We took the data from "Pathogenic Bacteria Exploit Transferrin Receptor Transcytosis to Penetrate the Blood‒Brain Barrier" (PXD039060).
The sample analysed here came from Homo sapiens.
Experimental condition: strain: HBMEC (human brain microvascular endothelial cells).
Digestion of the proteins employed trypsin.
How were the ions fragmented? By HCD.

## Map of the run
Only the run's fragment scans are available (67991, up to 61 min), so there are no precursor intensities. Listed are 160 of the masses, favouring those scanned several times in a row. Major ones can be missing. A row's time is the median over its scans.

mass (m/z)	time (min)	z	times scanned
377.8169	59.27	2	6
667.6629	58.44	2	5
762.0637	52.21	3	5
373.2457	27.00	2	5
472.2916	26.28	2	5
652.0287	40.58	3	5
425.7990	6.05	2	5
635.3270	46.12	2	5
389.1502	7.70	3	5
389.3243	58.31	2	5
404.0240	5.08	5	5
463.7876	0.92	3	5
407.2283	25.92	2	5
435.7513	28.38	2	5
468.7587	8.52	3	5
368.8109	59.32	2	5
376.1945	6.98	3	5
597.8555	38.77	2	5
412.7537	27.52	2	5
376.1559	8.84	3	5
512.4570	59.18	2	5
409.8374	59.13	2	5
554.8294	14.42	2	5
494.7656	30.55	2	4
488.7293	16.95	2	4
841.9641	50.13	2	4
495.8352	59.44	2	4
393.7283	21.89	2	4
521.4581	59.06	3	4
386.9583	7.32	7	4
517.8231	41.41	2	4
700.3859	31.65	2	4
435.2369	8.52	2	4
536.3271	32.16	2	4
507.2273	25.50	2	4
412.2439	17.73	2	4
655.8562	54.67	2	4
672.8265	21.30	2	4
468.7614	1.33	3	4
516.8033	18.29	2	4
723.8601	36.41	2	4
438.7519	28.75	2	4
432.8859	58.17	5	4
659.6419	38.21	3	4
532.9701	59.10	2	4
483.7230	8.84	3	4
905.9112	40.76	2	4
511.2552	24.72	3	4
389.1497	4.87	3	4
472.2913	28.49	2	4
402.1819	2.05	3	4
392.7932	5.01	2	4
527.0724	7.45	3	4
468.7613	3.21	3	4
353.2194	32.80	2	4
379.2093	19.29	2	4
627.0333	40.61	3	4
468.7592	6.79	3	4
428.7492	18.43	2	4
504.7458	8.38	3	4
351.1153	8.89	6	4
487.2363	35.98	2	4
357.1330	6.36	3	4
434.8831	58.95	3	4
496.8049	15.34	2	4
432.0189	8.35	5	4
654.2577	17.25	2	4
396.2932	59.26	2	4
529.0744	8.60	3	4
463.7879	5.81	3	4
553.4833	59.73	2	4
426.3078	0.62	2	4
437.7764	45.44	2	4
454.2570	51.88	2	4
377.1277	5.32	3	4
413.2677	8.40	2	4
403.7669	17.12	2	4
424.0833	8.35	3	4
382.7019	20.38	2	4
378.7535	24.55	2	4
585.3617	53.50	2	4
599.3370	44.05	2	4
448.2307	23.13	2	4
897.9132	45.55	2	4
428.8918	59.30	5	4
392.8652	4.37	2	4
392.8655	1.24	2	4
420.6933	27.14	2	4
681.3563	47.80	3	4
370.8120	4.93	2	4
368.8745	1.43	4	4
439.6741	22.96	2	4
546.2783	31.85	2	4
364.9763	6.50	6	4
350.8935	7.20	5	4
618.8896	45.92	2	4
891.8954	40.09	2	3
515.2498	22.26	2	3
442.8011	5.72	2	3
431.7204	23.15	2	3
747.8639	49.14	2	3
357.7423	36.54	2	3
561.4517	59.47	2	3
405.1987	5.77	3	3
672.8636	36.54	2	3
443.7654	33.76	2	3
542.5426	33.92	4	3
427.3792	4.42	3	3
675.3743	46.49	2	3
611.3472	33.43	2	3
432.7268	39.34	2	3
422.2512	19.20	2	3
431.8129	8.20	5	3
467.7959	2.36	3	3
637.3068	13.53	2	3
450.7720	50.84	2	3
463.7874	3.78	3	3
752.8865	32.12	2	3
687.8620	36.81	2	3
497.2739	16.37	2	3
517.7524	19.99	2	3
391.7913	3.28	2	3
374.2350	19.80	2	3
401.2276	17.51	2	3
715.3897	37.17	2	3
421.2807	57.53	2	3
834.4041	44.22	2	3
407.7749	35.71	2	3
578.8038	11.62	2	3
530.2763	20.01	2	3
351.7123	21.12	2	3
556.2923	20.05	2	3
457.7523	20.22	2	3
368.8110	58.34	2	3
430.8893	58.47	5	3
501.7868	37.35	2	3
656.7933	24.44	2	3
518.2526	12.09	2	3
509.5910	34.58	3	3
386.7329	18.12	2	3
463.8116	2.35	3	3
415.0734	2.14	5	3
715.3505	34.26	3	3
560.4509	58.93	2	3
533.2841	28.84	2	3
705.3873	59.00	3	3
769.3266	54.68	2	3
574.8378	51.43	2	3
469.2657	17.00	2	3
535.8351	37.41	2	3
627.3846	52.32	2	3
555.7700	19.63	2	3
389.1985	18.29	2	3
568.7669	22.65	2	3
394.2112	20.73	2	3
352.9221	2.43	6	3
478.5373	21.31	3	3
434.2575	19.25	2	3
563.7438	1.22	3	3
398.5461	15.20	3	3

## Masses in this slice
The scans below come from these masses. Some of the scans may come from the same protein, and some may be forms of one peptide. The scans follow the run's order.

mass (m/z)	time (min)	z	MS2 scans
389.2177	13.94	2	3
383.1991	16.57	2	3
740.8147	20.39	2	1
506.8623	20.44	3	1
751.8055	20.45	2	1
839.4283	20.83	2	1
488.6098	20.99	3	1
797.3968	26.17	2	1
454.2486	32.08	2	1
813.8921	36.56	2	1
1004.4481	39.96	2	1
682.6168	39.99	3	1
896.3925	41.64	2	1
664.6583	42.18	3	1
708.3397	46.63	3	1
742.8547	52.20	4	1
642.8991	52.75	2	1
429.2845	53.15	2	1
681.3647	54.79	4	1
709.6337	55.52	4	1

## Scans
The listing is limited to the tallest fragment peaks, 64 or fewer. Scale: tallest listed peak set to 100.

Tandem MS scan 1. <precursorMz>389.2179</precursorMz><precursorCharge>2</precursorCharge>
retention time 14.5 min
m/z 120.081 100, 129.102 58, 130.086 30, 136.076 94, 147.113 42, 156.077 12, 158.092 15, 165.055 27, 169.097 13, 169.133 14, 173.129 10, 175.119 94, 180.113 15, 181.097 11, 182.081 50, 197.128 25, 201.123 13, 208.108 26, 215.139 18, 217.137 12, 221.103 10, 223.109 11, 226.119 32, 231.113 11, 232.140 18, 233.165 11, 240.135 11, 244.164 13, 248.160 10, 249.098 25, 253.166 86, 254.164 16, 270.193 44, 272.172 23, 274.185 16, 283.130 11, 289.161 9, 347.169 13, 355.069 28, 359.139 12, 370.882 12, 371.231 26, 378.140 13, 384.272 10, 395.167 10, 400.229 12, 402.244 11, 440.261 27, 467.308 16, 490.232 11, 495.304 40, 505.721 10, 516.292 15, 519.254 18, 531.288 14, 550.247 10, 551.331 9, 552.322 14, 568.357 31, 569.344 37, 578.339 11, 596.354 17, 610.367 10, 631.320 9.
Peptide call: [-17.0265]-QPPPSIR [90%]
Protein: Protein PRRC2C (PRRC2C, Q9Y520)
Marked peaks:
158.092 → y1-NH3
175.119 → y1
181.097 → a2
270.193 → y2-H2O
490.232 → b5
551.331 → y5-H2O
552.322 → y5-NH3
569.344 → y5

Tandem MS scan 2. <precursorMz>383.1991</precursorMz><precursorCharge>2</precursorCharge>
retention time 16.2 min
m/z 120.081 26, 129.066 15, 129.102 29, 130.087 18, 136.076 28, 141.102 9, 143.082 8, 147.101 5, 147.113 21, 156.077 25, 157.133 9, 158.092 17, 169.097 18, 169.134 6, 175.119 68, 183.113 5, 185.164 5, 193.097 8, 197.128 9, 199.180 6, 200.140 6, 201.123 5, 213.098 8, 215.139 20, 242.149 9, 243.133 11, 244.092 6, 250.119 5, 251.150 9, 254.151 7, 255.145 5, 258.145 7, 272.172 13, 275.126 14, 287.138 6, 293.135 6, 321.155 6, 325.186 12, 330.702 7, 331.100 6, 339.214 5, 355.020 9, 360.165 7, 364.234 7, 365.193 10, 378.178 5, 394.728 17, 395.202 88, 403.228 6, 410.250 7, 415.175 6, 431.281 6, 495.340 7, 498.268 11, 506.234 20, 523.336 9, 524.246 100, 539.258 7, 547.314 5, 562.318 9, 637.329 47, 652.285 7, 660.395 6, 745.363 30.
Peptide call: LAGEYGR [45%]
Protein: Patatin-like phospholipase domain-containing protein 7 (PNPLA7, Q6ZV29), if the peptide is right
Marked peaks:
136.076 → immonium Y
157.133 → a2
158.092 → y1-NH3
175.119 → y1
242.149 → b3
378.178 → y3-NH3
395.202 → y3
506.234 → y4-H2O
524.246 → y4

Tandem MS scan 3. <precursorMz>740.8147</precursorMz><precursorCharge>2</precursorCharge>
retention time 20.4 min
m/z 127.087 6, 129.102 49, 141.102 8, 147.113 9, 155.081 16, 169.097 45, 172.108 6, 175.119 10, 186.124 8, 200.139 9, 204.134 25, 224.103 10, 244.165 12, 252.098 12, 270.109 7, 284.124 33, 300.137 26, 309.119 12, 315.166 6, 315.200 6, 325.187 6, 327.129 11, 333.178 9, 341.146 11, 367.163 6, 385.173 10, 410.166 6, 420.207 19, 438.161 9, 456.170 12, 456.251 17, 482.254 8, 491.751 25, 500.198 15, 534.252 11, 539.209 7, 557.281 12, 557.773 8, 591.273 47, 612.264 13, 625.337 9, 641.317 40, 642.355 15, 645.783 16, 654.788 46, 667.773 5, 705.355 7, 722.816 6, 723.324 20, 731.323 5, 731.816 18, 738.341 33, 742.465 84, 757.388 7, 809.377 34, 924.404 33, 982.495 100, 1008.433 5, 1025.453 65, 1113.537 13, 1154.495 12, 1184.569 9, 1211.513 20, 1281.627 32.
Peptide call: DGPGETDAFGNSEGK [99%]
Protein: Glutaminase kidney isoform, mitochondrial (GLS, O94925)
Marked peaks:
129.102 → y1-H2O
147.113 → y1
186.124 → y2-H2O
204.134 → y2
252.098 → b3-H2O
270.109 → b3
284.124 → int(PGE)
309.119 → b4-H2O
315.166 → y3-H2O
327.129 → b4
333.178 → y3
341.146 → int(GPGE)
385.173 → int(PGET)
420.207 → y4
438.161 → b5-H2O
456.170 → b5
500.198 → int(PGETD)
534.252 → y5
539.209 → b6-H2O
591.273 → y6
645.783 → y13-H2O 2+
654.788 → y13 2+
738.341 → y7
809.377 → y8
924.404 → y9
1008.433 → y10-NH3
1025.453 → y10
1154.495 → y11
1211.513 → y12

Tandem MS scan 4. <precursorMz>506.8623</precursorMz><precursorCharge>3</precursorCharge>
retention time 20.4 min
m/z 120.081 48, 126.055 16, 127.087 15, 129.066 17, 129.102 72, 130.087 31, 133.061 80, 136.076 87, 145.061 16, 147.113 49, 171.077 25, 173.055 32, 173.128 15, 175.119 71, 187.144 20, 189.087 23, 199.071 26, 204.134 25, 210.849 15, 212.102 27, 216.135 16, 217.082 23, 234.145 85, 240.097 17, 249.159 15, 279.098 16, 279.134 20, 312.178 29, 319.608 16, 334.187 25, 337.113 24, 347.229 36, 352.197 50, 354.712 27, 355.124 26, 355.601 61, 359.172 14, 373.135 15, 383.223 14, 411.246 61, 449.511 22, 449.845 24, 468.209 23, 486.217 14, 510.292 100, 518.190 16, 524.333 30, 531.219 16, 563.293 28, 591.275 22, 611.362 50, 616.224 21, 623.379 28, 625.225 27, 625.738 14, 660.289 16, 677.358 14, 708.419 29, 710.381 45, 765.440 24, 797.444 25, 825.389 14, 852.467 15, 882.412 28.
Peptide call: DGPGETDAFGNSEGK plus a calcium ion in place of two protons (+37.947 Da), site not determined [40%]
Protein: Glutaminase kidney isoform, mitochondrial (GLS, O94925), if the peptide is right
Marked peaks:
120.081 → immonium F
129.102 → y1-H2O
130.087 → y1-NH3
145.061 → a2
147.113 → y1
173.055 → b2
204.134 → y2
449.511 → y13 3+
449.845 → y13 3+ iso1
591.275 → y6
616.224 → y12-H2O 2+

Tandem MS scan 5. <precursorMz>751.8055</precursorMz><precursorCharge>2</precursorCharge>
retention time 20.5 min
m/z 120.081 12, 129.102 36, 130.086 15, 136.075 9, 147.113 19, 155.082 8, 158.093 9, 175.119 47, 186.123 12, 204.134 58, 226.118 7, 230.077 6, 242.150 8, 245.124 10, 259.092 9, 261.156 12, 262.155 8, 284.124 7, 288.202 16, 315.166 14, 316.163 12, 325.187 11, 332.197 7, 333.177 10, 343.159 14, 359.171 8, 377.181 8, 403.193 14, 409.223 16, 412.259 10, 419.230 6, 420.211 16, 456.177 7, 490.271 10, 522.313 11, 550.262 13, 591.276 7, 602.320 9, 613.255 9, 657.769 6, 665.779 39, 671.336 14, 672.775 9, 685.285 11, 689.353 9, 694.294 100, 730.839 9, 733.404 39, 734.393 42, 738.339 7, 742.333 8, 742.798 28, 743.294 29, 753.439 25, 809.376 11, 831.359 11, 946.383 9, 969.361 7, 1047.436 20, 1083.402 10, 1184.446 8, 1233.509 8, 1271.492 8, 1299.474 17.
Against scan 3, the neutral mass is about 21.98 Da heavier. Shared peaks include that scan's b5, y1, y2, y3, y4, y6, y7 and y8. Moved by the same mass, divided by the ion's charge: scan 3's y9 to 946.383, y10 to 1047.436, y12 to 1233.509, y13 2+ to 665.779.
Peptide call: DGPGETDAFGNSEGK with a sodium ion in place of a proton (+21.982 Da); the site is not settled [90%]
Protein: Glutaminase kidney isoform, mitochondrial (GLS, O94925)
Marked peaks:
120.081 → immonium F
129.102 → y1-H2O
130.086 → y1-NH3
147.113 → y1
155.082 → int(GP)
186.123 → y2-H2O
204.134 → y2
284.124 → int(PGE)
315.166 → y3-H2O
333.177 → y3
420.211 → y4
456.177 → b5
591.276 → y6
665.779 → y13 2+
685.285 → y14-H2O 2+
694.294 → y14 2+
738.339 → y7
742.798 → prec-H2O 2+
743.294 → prec-NH3 2+
809.376 → y8
946.383 → y9
969.361 → b10
1047.436 → y10
1083.402 → b11
1233.509 → y12
1299.474 → b13

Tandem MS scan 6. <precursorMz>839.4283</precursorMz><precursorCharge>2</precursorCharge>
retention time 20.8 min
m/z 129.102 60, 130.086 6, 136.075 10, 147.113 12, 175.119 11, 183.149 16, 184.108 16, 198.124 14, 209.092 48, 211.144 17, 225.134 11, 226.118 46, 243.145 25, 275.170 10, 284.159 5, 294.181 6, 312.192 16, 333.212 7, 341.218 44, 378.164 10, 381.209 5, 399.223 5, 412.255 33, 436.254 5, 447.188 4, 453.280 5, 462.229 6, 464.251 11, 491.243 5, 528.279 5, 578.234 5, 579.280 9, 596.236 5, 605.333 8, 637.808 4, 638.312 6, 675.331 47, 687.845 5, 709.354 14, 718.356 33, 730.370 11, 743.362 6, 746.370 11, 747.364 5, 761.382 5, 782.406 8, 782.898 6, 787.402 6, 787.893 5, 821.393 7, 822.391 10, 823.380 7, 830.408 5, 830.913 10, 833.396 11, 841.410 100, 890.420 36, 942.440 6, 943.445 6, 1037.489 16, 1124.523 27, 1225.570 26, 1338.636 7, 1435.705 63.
Peptide call: NKPLTSFGSAPSSEGAK [99%]
Protein: Protein PRRC2C (PRRC2C, Q9Y520)
Marked peaks:
129.102 → y1-H2O
130.086 → y1-NH3
147.113 → y1
183.149 → int(PL-CO)
211.144 → int(PL)
225.134 → b2-H2O
226.118 → b2-NH3
243.145 → b2
275.170 → y3
294.181 → int(PLT-H2O)
312.192 → int(PLT)
399.223 → int(PLTS)
436.254 → b4-NH3
453.280 → b4
491.243 → y5
675.331 → y7
709.354 → y15-H2O 2+
718.356 → y15 2+
746.370 → y8
782.406 → y16 2+
830.913 → prec-NH3 2+
833.396 → y9
890.420 → y10
1037.489 → y11
1124.523 → y12
1225.570 → y13
1338.636 → y14
1435.705 → y15

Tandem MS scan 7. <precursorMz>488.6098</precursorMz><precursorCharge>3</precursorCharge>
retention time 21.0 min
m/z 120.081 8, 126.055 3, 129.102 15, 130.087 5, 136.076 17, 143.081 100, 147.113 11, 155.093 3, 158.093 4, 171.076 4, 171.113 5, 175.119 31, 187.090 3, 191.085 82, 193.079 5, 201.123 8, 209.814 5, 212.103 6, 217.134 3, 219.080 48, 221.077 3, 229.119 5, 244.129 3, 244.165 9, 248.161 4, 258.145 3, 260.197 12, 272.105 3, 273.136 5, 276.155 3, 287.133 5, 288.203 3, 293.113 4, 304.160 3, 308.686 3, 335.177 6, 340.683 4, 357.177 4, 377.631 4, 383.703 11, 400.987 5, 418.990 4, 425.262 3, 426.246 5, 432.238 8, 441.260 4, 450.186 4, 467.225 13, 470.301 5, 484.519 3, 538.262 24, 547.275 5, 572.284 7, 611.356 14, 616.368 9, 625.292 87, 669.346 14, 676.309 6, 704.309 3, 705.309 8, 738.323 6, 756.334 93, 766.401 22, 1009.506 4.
Peptide call: VEEKPPPAPSIATK [75%]
Protein: Protein PRRC2C (PRRC2C, Q9Y520), if the peptide is right
Marked peaks:
129.102 → y1-H2O
130.087 → y1-NH3
147.113 → y1
201.123 → a2
229.119 → b2
248.161 → y2
308.686 → y6 2+
340.683 → b6 2+
441.260 → y9 2+
616.368 → y6

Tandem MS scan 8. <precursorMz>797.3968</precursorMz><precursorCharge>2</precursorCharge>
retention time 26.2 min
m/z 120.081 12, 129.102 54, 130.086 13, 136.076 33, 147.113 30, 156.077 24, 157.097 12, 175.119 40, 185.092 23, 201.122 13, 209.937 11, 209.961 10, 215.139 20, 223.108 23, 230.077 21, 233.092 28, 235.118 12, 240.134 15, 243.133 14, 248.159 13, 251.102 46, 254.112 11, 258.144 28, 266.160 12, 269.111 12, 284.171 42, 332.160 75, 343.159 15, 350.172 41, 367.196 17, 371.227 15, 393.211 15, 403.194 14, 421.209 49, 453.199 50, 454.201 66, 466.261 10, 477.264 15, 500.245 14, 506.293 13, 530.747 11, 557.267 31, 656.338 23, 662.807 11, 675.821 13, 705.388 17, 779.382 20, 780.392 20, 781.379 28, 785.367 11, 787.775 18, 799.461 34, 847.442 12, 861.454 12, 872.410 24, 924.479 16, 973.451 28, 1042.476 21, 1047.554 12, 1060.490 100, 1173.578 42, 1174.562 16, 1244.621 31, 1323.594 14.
Peptide call: YSVAISTSEVGTDHK [99%]
Protein: Protein TASOR (TASOR, Q9UK61)
Marked peaks:
129.102 → y1-H2O
130.086 → y1-NH3
136.076 → immonium Y
147.113 → y1
157.097 → int(VG)
201.122 → int(IS)
223.108 → a2
233.092 → b2-H2O
240.134 → int(SVA-H2O)
251.102 → b2
258.144 → int(SVA)
266.160 → y2-H2O
284.171 → y2
332.160 → b3-H2O
350.172 → b3
371.227 → int(SVAI)
393.211 → a4
403.194 → b4-H2O
421.209 → b4
500.245 → y4
530.747 → y10 2+
557.267 → y5
656.338 → y6
785.367 → y7
872.410 → y8
973.451 → y9
1042.476 → y10-H2O
1060.490 → y10
1173.578 → y11
1244.621 → y12

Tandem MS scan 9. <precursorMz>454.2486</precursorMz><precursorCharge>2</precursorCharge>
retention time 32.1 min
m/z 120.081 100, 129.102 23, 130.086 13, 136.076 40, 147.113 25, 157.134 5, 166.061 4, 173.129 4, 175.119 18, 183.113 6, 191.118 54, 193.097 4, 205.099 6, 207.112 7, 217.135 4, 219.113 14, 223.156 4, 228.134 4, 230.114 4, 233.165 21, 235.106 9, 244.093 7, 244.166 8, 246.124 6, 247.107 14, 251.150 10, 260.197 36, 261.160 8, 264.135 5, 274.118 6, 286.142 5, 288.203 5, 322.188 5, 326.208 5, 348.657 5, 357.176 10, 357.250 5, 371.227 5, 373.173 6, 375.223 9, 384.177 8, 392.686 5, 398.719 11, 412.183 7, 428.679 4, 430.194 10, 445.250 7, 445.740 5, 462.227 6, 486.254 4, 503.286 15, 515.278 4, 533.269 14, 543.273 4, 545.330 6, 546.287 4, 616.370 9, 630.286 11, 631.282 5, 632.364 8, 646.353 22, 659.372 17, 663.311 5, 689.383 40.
Peptide call: AFGSGIDIK [99%]
Protein: Protein PRRC2C (PRRC2C, Q9Y520)
Marked peaks:
120.081 → immonium F
129.102 → y1-H2O
130.086 → y1-NH3
147.113 → y1
191.118 → a2
205.099 → int(FG)
219.113 → b2
260.197 → y2
286.142 → int(GID)
373.173 → int(SGID)
375.223 → y3
533.269 → b6
545.330 → y5
630.286 → b7-H2O
632.364 → y6
689.383 → y7

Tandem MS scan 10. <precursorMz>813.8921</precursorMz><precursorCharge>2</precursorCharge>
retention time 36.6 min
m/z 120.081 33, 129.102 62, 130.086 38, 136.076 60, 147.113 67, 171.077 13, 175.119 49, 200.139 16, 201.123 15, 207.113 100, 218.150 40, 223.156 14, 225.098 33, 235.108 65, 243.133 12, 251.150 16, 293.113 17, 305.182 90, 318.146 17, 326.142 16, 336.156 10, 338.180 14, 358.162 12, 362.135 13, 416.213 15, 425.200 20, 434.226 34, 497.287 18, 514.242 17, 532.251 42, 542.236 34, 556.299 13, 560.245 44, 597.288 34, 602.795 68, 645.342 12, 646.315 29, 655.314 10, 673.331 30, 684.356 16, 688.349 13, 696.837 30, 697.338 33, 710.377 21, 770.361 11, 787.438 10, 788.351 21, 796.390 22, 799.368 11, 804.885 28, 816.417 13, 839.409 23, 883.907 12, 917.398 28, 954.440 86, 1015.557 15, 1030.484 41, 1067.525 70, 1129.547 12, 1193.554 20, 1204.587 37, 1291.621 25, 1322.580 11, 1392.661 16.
Peptide call: SFTSHIDELYESAK [99%]
Protein: Glutaminase kidney isoform, mitochondrial (GLS, O94925)
Marked peaks:
120.081 → immonium F
129.102 → y1-H2O
130.086 → y1-NH3
136.076 → immonium Y
147.113 → y1
200.139 → y2-H2O
201.123 → y2-NH3
207.113 → a2
218.150 → y2
223.156 → int(HI-CO)
225.098 → int(SH)
235.108 → b2
243.133 → int(EL)
251.150 → int(HI)
293.113 → int(YE)
305.182 → y3
318.146 → b3-H2O
336.156 → b3
338.180 → int(SHI)
358.162 → int(IDE)
416.213 → y4-H2O
434.226 → y4
532.251 → a5
542.236 → b5-H2O
560.245 → b5
597.288 → y5
602.795 → y10 2+
646.315 → y11 2+
655.314 → b6-H2O
673.331 → b6
696.837 → y12 2+
697.338 → y12 2+ iso1
710.377 → y6
770.361 → y13 2+
788.351 → b7
804.885 → prec-H2O 2+
839.409 → y7
917.398 → b8
954.440 → y8
1030.484 → b9
1067.525 → y9
1193.554 → b10
1204.587 → y10
1291.621 → y11
1322.580 → b11
1392.661 → y12

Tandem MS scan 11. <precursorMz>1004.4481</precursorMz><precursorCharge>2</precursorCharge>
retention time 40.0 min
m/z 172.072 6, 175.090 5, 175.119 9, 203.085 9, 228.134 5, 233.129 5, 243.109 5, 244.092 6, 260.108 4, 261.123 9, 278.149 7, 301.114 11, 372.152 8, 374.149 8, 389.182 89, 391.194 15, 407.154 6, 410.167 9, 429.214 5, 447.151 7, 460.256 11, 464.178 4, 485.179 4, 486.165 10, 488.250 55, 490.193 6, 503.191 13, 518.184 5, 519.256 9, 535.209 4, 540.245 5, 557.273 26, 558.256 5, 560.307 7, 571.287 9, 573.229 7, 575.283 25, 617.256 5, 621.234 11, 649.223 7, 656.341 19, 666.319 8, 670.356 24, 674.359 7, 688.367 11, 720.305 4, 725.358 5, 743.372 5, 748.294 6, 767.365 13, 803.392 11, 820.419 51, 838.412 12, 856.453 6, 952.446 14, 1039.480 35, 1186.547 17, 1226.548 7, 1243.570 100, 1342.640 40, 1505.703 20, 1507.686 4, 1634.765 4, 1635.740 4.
Peptide call: MAGNEYVGFSNATFQSER [99%]
Protein: Glutaminase kidney isoform, mitochondrial (GLS, O94925)
Marked peaks:
172.072 → int(GN)
175.090 → a2
175.119 → y1
203.085 → b2
243.109 → int(AGN)
244.092 → int(NE)
260.108 → b3
301.114 → int(GNE)
372.152 → int(AGNE)
374.149 → b4
391.194 → y3
407.154 → int(NEY)
464.178 → int(GNEY)
485.179 → b5-H2O
486.165 → b5-NH3
503.191 → b5
519.256 → y4
649.223 → b6-NH3
666.319 → y5
748.294 → b7-NH3
767.365 → y6
838.412 → y7
952.446 → y8
1039.480 → y9
1186.547 → y10
1226.548 → y11-NH3
1243.570 → y11
1342.640 → y12
1505.703 → y13

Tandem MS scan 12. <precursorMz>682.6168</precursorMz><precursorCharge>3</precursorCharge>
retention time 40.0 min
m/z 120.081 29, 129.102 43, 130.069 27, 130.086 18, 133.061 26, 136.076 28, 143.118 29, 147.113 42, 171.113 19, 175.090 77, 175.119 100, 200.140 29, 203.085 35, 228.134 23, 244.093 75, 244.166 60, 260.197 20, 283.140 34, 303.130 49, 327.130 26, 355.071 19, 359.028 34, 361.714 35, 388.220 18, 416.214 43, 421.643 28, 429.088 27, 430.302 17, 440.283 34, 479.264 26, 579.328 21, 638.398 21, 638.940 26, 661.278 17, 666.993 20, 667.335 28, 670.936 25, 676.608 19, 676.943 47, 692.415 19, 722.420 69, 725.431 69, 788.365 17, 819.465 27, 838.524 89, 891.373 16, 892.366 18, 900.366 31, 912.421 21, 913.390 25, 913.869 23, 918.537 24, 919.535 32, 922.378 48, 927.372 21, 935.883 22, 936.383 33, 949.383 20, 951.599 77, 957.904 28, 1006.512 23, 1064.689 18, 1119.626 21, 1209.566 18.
Peptide call: unknown

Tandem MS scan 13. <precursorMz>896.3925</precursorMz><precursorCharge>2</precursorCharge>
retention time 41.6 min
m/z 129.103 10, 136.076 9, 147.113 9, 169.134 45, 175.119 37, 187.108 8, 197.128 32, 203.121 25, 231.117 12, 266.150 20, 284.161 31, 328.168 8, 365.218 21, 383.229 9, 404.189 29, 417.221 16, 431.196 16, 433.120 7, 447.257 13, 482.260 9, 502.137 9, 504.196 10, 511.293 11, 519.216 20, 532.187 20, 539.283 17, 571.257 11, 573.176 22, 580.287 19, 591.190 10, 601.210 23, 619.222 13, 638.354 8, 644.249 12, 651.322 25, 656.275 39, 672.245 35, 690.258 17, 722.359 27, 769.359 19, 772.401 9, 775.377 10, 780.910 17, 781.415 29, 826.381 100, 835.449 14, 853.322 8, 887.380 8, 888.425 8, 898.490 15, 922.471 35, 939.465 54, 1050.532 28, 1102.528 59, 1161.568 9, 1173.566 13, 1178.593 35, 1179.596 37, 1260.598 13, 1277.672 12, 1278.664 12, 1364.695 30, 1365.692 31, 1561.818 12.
Peptide call: no confident match
Part of the spectrum fits: MVPVSVQQSLAAYNQR (2+, m/z 895.97): y1 175.119, b2 231.117, b3 328.168, y3 417.221, y4 580.287, y5 651.322, y6 722.359, y8 922.471, y9 1050.532, y10 1178.593, y12 1364.695

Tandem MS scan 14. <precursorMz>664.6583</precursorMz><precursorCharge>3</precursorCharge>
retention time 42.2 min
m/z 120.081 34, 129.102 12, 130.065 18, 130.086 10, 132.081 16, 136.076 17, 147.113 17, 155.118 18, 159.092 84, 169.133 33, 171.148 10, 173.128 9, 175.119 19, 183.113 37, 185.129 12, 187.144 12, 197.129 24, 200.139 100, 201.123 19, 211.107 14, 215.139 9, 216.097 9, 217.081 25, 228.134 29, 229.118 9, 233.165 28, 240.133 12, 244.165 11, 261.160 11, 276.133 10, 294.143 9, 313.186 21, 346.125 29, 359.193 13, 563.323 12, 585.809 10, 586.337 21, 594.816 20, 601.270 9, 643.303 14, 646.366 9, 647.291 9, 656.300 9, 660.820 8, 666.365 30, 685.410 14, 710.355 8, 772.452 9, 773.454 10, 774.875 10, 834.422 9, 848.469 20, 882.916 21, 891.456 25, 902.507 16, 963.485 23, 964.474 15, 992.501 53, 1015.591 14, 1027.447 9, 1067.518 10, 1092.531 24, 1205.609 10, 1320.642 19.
Peptide call: NLSEEVDLEDYVARPDK [99%]
Protein: 26S proteasome regulatory subunit 6B (PSMC4, P43686)
Marked peaks:
129.102 → y1-H2O
130.086 → y1-NH3
136.076 → immonium Y
147.113 → y1
200.139 → a2
211.107 → b2-NH3
228.134 → b2
346.125 → int(SEE)
359.193 → y3
586.337 → y5
660.820 → y11 2+
685.410 → y6
710.355 → y12 2+
774.875 → y13 2+
848.469 → y7
882.916 → y15 2+
963.485 → y8
1092.531 → y9
1205.609 → y10
1320.642 → y11

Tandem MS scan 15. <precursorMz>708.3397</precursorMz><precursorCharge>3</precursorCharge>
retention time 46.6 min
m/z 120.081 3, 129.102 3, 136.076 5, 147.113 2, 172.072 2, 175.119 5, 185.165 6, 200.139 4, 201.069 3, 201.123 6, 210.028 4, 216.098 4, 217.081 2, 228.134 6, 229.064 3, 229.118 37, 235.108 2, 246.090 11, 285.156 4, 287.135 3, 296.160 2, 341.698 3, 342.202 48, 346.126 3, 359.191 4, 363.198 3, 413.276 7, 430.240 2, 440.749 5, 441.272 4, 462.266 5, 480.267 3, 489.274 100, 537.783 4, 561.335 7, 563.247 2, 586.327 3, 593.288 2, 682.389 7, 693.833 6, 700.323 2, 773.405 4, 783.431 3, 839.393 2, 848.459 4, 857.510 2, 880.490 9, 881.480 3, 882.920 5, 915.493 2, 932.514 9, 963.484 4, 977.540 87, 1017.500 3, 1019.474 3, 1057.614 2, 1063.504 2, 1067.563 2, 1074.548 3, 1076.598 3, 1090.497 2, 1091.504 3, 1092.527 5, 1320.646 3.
Compared with scan 14, this peptide measures about 131.04 Da heavier. Shared peaks include scan 14's y1, y3, y5, y7, y8, y9 and y11.
Peptide call: MNLSEEVDLEDYVARPDK [90%]
Protein: 26S proteasome regulatory subunit 6B (PSMC4, P43686)
Marked peaks:
129.102 → y1-H2O
136.076 → immonium Y
147.113 → y1
229.064 → b2-NH3
246.090 → b2
285.156 → y5-NH3 2+
359.191 → y3
586.327 → y5
839.393 → y14 2+
848.459 → y7
963.484 → y8
1092.527 → y9
1320.646 → y11

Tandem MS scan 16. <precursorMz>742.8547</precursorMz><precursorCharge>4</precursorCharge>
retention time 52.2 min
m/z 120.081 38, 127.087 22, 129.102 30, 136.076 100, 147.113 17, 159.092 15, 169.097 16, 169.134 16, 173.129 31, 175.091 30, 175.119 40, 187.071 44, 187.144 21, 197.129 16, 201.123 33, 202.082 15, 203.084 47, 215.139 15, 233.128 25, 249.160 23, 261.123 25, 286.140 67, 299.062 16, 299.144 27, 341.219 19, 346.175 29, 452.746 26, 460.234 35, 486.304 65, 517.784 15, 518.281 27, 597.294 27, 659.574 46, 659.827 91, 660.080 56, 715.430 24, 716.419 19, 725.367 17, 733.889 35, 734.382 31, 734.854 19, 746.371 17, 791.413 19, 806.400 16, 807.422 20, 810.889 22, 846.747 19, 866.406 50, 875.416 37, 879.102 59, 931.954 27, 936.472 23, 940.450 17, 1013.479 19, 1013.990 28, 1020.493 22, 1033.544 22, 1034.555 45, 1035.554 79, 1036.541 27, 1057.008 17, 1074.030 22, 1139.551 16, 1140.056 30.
Peptide call: AMMPPYMFQQYPR[+28.0313]MTYPPLHGPMR [35%]
Protein: Protein PRRC2C (PRRC2C, Q9Y520), if the peptide is right
Marked peaks:
120.081 → immonium F
136.076 → immonium Y
175.091 → a2
175.119 → y1
203.084 → b2
299.144 → y5 2+
452.746 → y8 2+
460.234 → y4
597.294 → y5
659.574 → y21 4+
659.827 → y21 4+ iso1
660.080 → y21 4+ iso2
807.422 → y7
846.747 → y20 3+
879.102 → y21 3+
936.472 → y15 2+
1074.030 → y17 2+
1139.551 → y18 2+
1140.056 → y18 2+ iso1

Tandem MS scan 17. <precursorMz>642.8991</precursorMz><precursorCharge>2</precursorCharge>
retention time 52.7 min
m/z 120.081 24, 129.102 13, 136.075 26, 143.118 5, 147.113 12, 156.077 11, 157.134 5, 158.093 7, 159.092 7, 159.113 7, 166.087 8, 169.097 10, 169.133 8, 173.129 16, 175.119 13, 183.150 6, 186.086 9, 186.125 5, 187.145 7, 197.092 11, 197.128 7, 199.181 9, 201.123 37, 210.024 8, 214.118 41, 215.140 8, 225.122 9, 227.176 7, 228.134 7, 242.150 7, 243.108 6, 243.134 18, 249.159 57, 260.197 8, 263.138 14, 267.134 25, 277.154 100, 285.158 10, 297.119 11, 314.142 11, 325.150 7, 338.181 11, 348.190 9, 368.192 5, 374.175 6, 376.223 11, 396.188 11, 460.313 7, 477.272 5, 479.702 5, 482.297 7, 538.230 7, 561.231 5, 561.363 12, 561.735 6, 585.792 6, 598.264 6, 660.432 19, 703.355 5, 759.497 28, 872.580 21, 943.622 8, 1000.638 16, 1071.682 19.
Peptide call: VNAGAIVVTSLIK [99%]
Protein: Glutaminase kidney isoform, mitochondrial (GLS, O94925)
Marked peaks:
129.102 → y1-H2O
147.113 → y1
186.125 → a2
197.092 → b2-NH3
214.118 → b2
242.150 → int(GAI)
243.108 → int(NAG)
260.197 → y2
285.158 → b3
325.150 → b4-NH3
396.188 → b5-NH3
460.313 → y4
561.363 → y5
660.432 → y6
759.497 → y7
872.580 → y8
943.622 → y9
1000.638 → y10
1071.682 → y11

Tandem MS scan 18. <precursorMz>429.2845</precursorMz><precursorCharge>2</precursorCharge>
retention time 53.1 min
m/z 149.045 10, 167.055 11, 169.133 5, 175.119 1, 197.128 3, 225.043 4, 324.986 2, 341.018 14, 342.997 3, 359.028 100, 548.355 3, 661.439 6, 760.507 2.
Peptide call: PVILLFR [90%]
Protein: Aladin (AAAS, Q9NRG9)
Marked peaks:
169.133 → a2
175.119 → y1
197.128 → b2
548.355 → y4
661.439 → y5
760.507 → y6

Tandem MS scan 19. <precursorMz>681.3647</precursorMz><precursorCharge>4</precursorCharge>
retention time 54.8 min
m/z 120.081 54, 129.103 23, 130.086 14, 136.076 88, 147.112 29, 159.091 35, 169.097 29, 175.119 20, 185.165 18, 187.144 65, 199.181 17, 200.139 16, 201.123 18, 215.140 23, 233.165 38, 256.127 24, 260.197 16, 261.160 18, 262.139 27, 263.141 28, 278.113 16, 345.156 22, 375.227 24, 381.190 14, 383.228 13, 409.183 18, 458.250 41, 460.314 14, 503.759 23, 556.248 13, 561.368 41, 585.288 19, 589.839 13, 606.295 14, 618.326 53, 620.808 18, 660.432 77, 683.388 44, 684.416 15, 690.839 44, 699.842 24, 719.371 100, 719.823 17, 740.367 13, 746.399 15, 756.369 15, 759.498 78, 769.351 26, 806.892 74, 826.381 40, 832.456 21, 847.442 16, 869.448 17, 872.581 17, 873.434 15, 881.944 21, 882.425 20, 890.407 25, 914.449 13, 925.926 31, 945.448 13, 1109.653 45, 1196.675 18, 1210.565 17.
Relative to scan 17, this peptide measures about 1437.65 Da heavier. Recurring here: that scan's y1, y2, y4, y5, y6, y7 and y8.
Peptide call: FLNEDDKPHNPMVNAGAIVVTSLIK [99%]
Protein: Glutaminase kidney isoform, mitochondrial (GLS, O94925)
Marked peaks:
120.081 → immonium F
129.103 → y1-H2O
130.086 → y1-NH3
147.112 → y1
187.144 → y3 2+
233.165 → a2
260.197 → y2
261.160 → b2
460.314 → y4
561.368 → y5
660.432 → y6
719.823 → b12 2+
759.498 → y7
769.351 → b13 2+
826.381 → b14 2+
872.581 → y8
890.407 → b16 2+
925.926 → b17 2+
1210.565 → b10

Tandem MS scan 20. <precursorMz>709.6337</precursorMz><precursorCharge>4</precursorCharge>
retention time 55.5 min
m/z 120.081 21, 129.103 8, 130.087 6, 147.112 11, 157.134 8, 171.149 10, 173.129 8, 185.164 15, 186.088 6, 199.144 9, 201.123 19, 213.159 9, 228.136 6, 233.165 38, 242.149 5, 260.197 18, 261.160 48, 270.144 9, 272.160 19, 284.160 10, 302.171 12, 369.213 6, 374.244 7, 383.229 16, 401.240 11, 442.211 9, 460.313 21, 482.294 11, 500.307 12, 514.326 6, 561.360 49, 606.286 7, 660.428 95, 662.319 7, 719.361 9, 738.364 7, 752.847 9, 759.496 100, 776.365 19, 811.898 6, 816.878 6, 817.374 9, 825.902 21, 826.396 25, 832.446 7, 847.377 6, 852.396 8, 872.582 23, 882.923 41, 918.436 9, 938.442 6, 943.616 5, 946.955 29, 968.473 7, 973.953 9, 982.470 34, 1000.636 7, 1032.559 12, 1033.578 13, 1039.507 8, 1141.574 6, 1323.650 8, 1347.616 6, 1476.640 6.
Relative to scan 19, this peptide measures about 113.08 Da heavier. The peaks in common include that scan's y1, y2, y4, y5, y6, y7 and y8. Shifted by that mass, divided by the ion's charge: scan 19's b2 to 374.244 (b3 here), b12 2+ to 776.365 (b13 2+ here), b13 2+ to 825.902 (b14 2+ here), b14 2+ to 882.923 (b15 2+ here), b16 2+ to 946.955 (b17 2+ here).
Peptide call: LFLNEDDKPHNPMVNAGAIVVTSLIK [99%]
Protein: Glutaminase kidney isoform, mitochondrial (GLS, O94925)
Marked peaks:
120.081 → immonium F
129.103 → y1-H2O
130.087 → y1-NH3
147.112 → y1
171.149 → int(VV-CO)
173.129 → int(VT-CO)
185.164 → int(IV-CO)
186.088 → int(NA)
199.144 → int(VV)
201.123 → int(VT)
213.159 → int(IV)
228.136 → int(LN)
233.165 → a2
242.149 → int(GAI)
260.197 → y2
261.160 → b2
284.160 → int(TSL-H2O)
302.171 → int(TSL)
374.244 → b3
401.240 → int(VTSL)
442.211 → int(NPMV)
460.313 → y4
561.360 → y5
660.428 → y6
662.319 → b11 2+
759.496 → y7
776.365 → b13 2+
825.902 → b14 2+
847.377 → b7
872.582 → y8
882.923 → b15 2+
918.436 → b16 2+
938.442 → b17-NH3 2+
943.616 → y9
946.955 → b17 2+
973.953 → b18-NH3 2+
982.470 → b18 2+
1000.636 → y10

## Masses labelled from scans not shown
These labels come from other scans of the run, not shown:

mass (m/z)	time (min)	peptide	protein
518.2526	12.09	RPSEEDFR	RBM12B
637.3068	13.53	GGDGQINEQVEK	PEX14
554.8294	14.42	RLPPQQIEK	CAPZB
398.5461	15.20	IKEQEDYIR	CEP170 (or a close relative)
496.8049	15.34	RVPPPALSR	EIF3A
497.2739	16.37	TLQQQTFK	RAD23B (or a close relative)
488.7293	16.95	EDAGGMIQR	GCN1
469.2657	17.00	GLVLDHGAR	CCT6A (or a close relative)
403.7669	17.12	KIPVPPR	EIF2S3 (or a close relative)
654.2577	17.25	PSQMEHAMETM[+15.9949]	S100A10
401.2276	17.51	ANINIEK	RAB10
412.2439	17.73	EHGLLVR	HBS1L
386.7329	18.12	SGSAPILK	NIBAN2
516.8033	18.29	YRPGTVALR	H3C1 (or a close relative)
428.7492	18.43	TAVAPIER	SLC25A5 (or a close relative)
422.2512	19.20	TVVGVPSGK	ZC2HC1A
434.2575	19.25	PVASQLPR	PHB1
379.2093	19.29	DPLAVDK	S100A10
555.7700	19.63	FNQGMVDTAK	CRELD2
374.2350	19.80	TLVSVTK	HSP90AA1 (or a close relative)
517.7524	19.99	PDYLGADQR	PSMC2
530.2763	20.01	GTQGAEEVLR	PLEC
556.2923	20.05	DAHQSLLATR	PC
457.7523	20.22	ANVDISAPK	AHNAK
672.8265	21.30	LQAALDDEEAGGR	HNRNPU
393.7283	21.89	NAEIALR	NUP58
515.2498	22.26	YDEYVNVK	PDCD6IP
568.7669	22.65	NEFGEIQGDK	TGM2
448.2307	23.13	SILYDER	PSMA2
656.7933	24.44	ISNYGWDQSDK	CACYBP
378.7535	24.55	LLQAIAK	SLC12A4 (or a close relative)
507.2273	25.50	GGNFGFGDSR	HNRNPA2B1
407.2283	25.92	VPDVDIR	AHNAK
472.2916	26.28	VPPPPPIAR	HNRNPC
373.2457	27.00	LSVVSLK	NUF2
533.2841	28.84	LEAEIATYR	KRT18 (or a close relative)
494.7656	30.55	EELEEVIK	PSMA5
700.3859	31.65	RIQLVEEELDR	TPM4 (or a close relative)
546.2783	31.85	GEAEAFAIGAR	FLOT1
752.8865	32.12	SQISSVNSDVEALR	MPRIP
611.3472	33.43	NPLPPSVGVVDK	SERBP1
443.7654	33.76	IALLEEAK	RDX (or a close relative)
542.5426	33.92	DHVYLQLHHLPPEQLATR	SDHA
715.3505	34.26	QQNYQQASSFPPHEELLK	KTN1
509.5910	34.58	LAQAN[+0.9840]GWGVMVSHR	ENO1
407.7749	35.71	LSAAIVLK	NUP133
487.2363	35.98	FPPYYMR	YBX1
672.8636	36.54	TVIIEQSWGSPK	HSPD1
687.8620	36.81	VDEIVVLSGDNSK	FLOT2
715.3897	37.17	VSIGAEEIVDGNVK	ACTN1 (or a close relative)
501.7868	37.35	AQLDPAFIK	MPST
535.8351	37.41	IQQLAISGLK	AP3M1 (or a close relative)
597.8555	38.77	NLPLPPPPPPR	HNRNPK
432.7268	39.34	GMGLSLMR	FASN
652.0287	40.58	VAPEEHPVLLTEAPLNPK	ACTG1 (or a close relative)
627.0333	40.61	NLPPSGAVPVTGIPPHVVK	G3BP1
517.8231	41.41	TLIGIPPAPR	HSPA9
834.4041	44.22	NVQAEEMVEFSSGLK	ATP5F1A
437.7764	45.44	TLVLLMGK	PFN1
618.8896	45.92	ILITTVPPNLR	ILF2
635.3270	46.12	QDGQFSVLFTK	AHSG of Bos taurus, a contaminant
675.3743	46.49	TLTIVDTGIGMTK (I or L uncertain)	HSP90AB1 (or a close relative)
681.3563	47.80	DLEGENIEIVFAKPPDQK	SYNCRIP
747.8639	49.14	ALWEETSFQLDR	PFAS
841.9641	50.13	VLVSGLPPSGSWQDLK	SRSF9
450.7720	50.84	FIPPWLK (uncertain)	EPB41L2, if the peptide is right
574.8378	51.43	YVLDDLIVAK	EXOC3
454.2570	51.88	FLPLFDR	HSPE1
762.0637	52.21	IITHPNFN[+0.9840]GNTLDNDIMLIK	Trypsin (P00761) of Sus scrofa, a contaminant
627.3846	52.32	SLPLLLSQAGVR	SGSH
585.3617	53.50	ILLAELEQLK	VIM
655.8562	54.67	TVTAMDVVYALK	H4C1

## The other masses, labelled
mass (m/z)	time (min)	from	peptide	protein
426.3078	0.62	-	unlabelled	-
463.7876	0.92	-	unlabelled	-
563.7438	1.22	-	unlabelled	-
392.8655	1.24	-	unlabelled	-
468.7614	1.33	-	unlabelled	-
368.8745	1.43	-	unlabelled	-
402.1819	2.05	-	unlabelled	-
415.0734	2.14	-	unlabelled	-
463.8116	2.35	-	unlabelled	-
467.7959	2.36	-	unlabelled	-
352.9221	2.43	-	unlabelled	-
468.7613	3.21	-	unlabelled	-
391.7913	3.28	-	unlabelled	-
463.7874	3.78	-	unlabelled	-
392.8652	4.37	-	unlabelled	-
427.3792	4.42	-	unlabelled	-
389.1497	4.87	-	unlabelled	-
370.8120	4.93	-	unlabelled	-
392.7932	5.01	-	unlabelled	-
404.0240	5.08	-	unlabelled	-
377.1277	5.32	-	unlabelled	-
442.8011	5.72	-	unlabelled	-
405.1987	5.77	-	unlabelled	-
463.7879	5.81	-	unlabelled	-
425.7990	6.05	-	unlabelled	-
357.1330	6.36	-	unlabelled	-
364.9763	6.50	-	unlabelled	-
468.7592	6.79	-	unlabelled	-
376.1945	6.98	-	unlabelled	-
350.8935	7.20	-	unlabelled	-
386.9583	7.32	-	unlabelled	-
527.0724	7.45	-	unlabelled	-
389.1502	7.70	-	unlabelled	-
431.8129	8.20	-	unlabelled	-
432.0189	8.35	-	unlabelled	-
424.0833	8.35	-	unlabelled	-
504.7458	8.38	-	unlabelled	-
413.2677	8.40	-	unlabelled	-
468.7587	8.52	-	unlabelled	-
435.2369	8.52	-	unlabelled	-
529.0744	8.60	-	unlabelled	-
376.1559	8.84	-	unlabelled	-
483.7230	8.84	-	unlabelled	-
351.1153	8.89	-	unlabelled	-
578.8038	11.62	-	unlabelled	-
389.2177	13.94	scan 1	[-17.0265]-QPPPSIR	PRRC2C
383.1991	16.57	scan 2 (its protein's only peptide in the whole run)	LAGEYGR (only a guess)	PNPLA7, if the peptide is right (rests on one peptide)
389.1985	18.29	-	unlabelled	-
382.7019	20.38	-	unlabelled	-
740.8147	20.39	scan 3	DGPGETDAFGNSEGK	GLS
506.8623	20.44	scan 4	DGPGETDAFGNSEGK and a calcium ion in place of two protons (+37.947 Da), position not fixed by the fragments (only a guess)	GLS, if the peptide is right
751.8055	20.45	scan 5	DGPGETDAFGNSEGK plus a sodium ion in place of a proton (+21.982 Da), site not determined	GLS
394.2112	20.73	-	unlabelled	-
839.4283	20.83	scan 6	NKPLTSFGSAPSSEGAK	PRRC2C
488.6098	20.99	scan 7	VEEKPPPAPSIATK (uncertain)	PRRC2C, if the peptide is right
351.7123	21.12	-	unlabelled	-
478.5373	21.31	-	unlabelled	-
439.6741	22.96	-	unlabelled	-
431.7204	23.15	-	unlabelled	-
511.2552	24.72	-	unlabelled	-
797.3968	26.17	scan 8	YSVAISTSEVGTDHK	TASOR
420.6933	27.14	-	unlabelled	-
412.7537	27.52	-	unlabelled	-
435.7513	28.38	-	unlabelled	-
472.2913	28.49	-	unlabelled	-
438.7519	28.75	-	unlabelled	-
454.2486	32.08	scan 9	AFGSGIDIK	PRRC2C
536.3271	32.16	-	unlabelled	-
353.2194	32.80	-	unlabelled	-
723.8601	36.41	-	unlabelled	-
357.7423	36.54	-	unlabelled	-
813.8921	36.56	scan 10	SFTSHIDELYESAK	GLS
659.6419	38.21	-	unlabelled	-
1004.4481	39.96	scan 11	MAGNEYVGFSNATFQSER	GLS
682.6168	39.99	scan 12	unlabelled	-
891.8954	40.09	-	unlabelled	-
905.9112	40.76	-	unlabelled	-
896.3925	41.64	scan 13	unlabelled	-
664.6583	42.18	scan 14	NLSEEVDLEDYVARPDK	PSMC4
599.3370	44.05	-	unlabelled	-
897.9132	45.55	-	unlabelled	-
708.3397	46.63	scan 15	MNLSEEVDLEDYVARPDK	PSMC4
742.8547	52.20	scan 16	AMMPPYMFQQYPR[+28.0313]MTYPPLHGPMR (only a guess)	PRRC2C, if the peptide is right
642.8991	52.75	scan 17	VNAGAIVVTSLIK	GLS
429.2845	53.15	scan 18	PVILLFR	AAAS
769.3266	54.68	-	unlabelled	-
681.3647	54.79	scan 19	FLNEDDKPHNPMVNAGAIVVTSLIK	GLS
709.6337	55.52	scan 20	LFLNEDDKPHNPMVNAGAIVVTSLIK	GLS
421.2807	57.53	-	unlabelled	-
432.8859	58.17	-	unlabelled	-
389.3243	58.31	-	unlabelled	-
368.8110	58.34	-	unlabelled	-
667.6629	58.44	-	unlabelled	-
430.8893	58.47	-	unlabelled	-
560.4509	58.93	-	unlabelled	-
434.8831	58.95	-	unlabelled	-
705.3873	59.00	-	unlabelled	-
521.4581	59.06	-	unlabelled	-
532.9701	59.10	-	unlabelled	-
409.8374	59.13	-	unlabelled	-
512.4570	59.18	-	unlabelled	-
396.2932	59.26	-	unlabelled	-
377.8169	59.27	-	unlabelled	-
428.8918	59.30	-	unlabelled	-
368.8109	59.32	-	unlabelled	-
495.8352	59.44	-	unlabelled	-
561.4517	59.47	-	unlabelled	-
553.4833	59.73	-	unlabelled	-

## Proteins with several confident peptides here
- Scans 1, 6 and 9: 3 peptides of Protein PRRC2C (PRRC2C, Q9Y520). These scans cover residues 1953-1959, 2024-2040 and 2662-2670 of its 2896 residues. Scans 7 and 16 may belong here too.
- Scans 3, 5, 10, 11, 17, 19 and 20: 6 peptides of Glutaminase kidney isoform, mitochondrial (GLS, O94925). These scans cover residues 107-121, 226-239, 321-346 and 365-382 of its 669 residues. Scan 4 may belong here too.
- Scans 14 and 15: 2 peptides of 26S proteasome regulatory subunit 6B (PSMC4, P43686). These scans cover residues 352-369 of its 418 residues.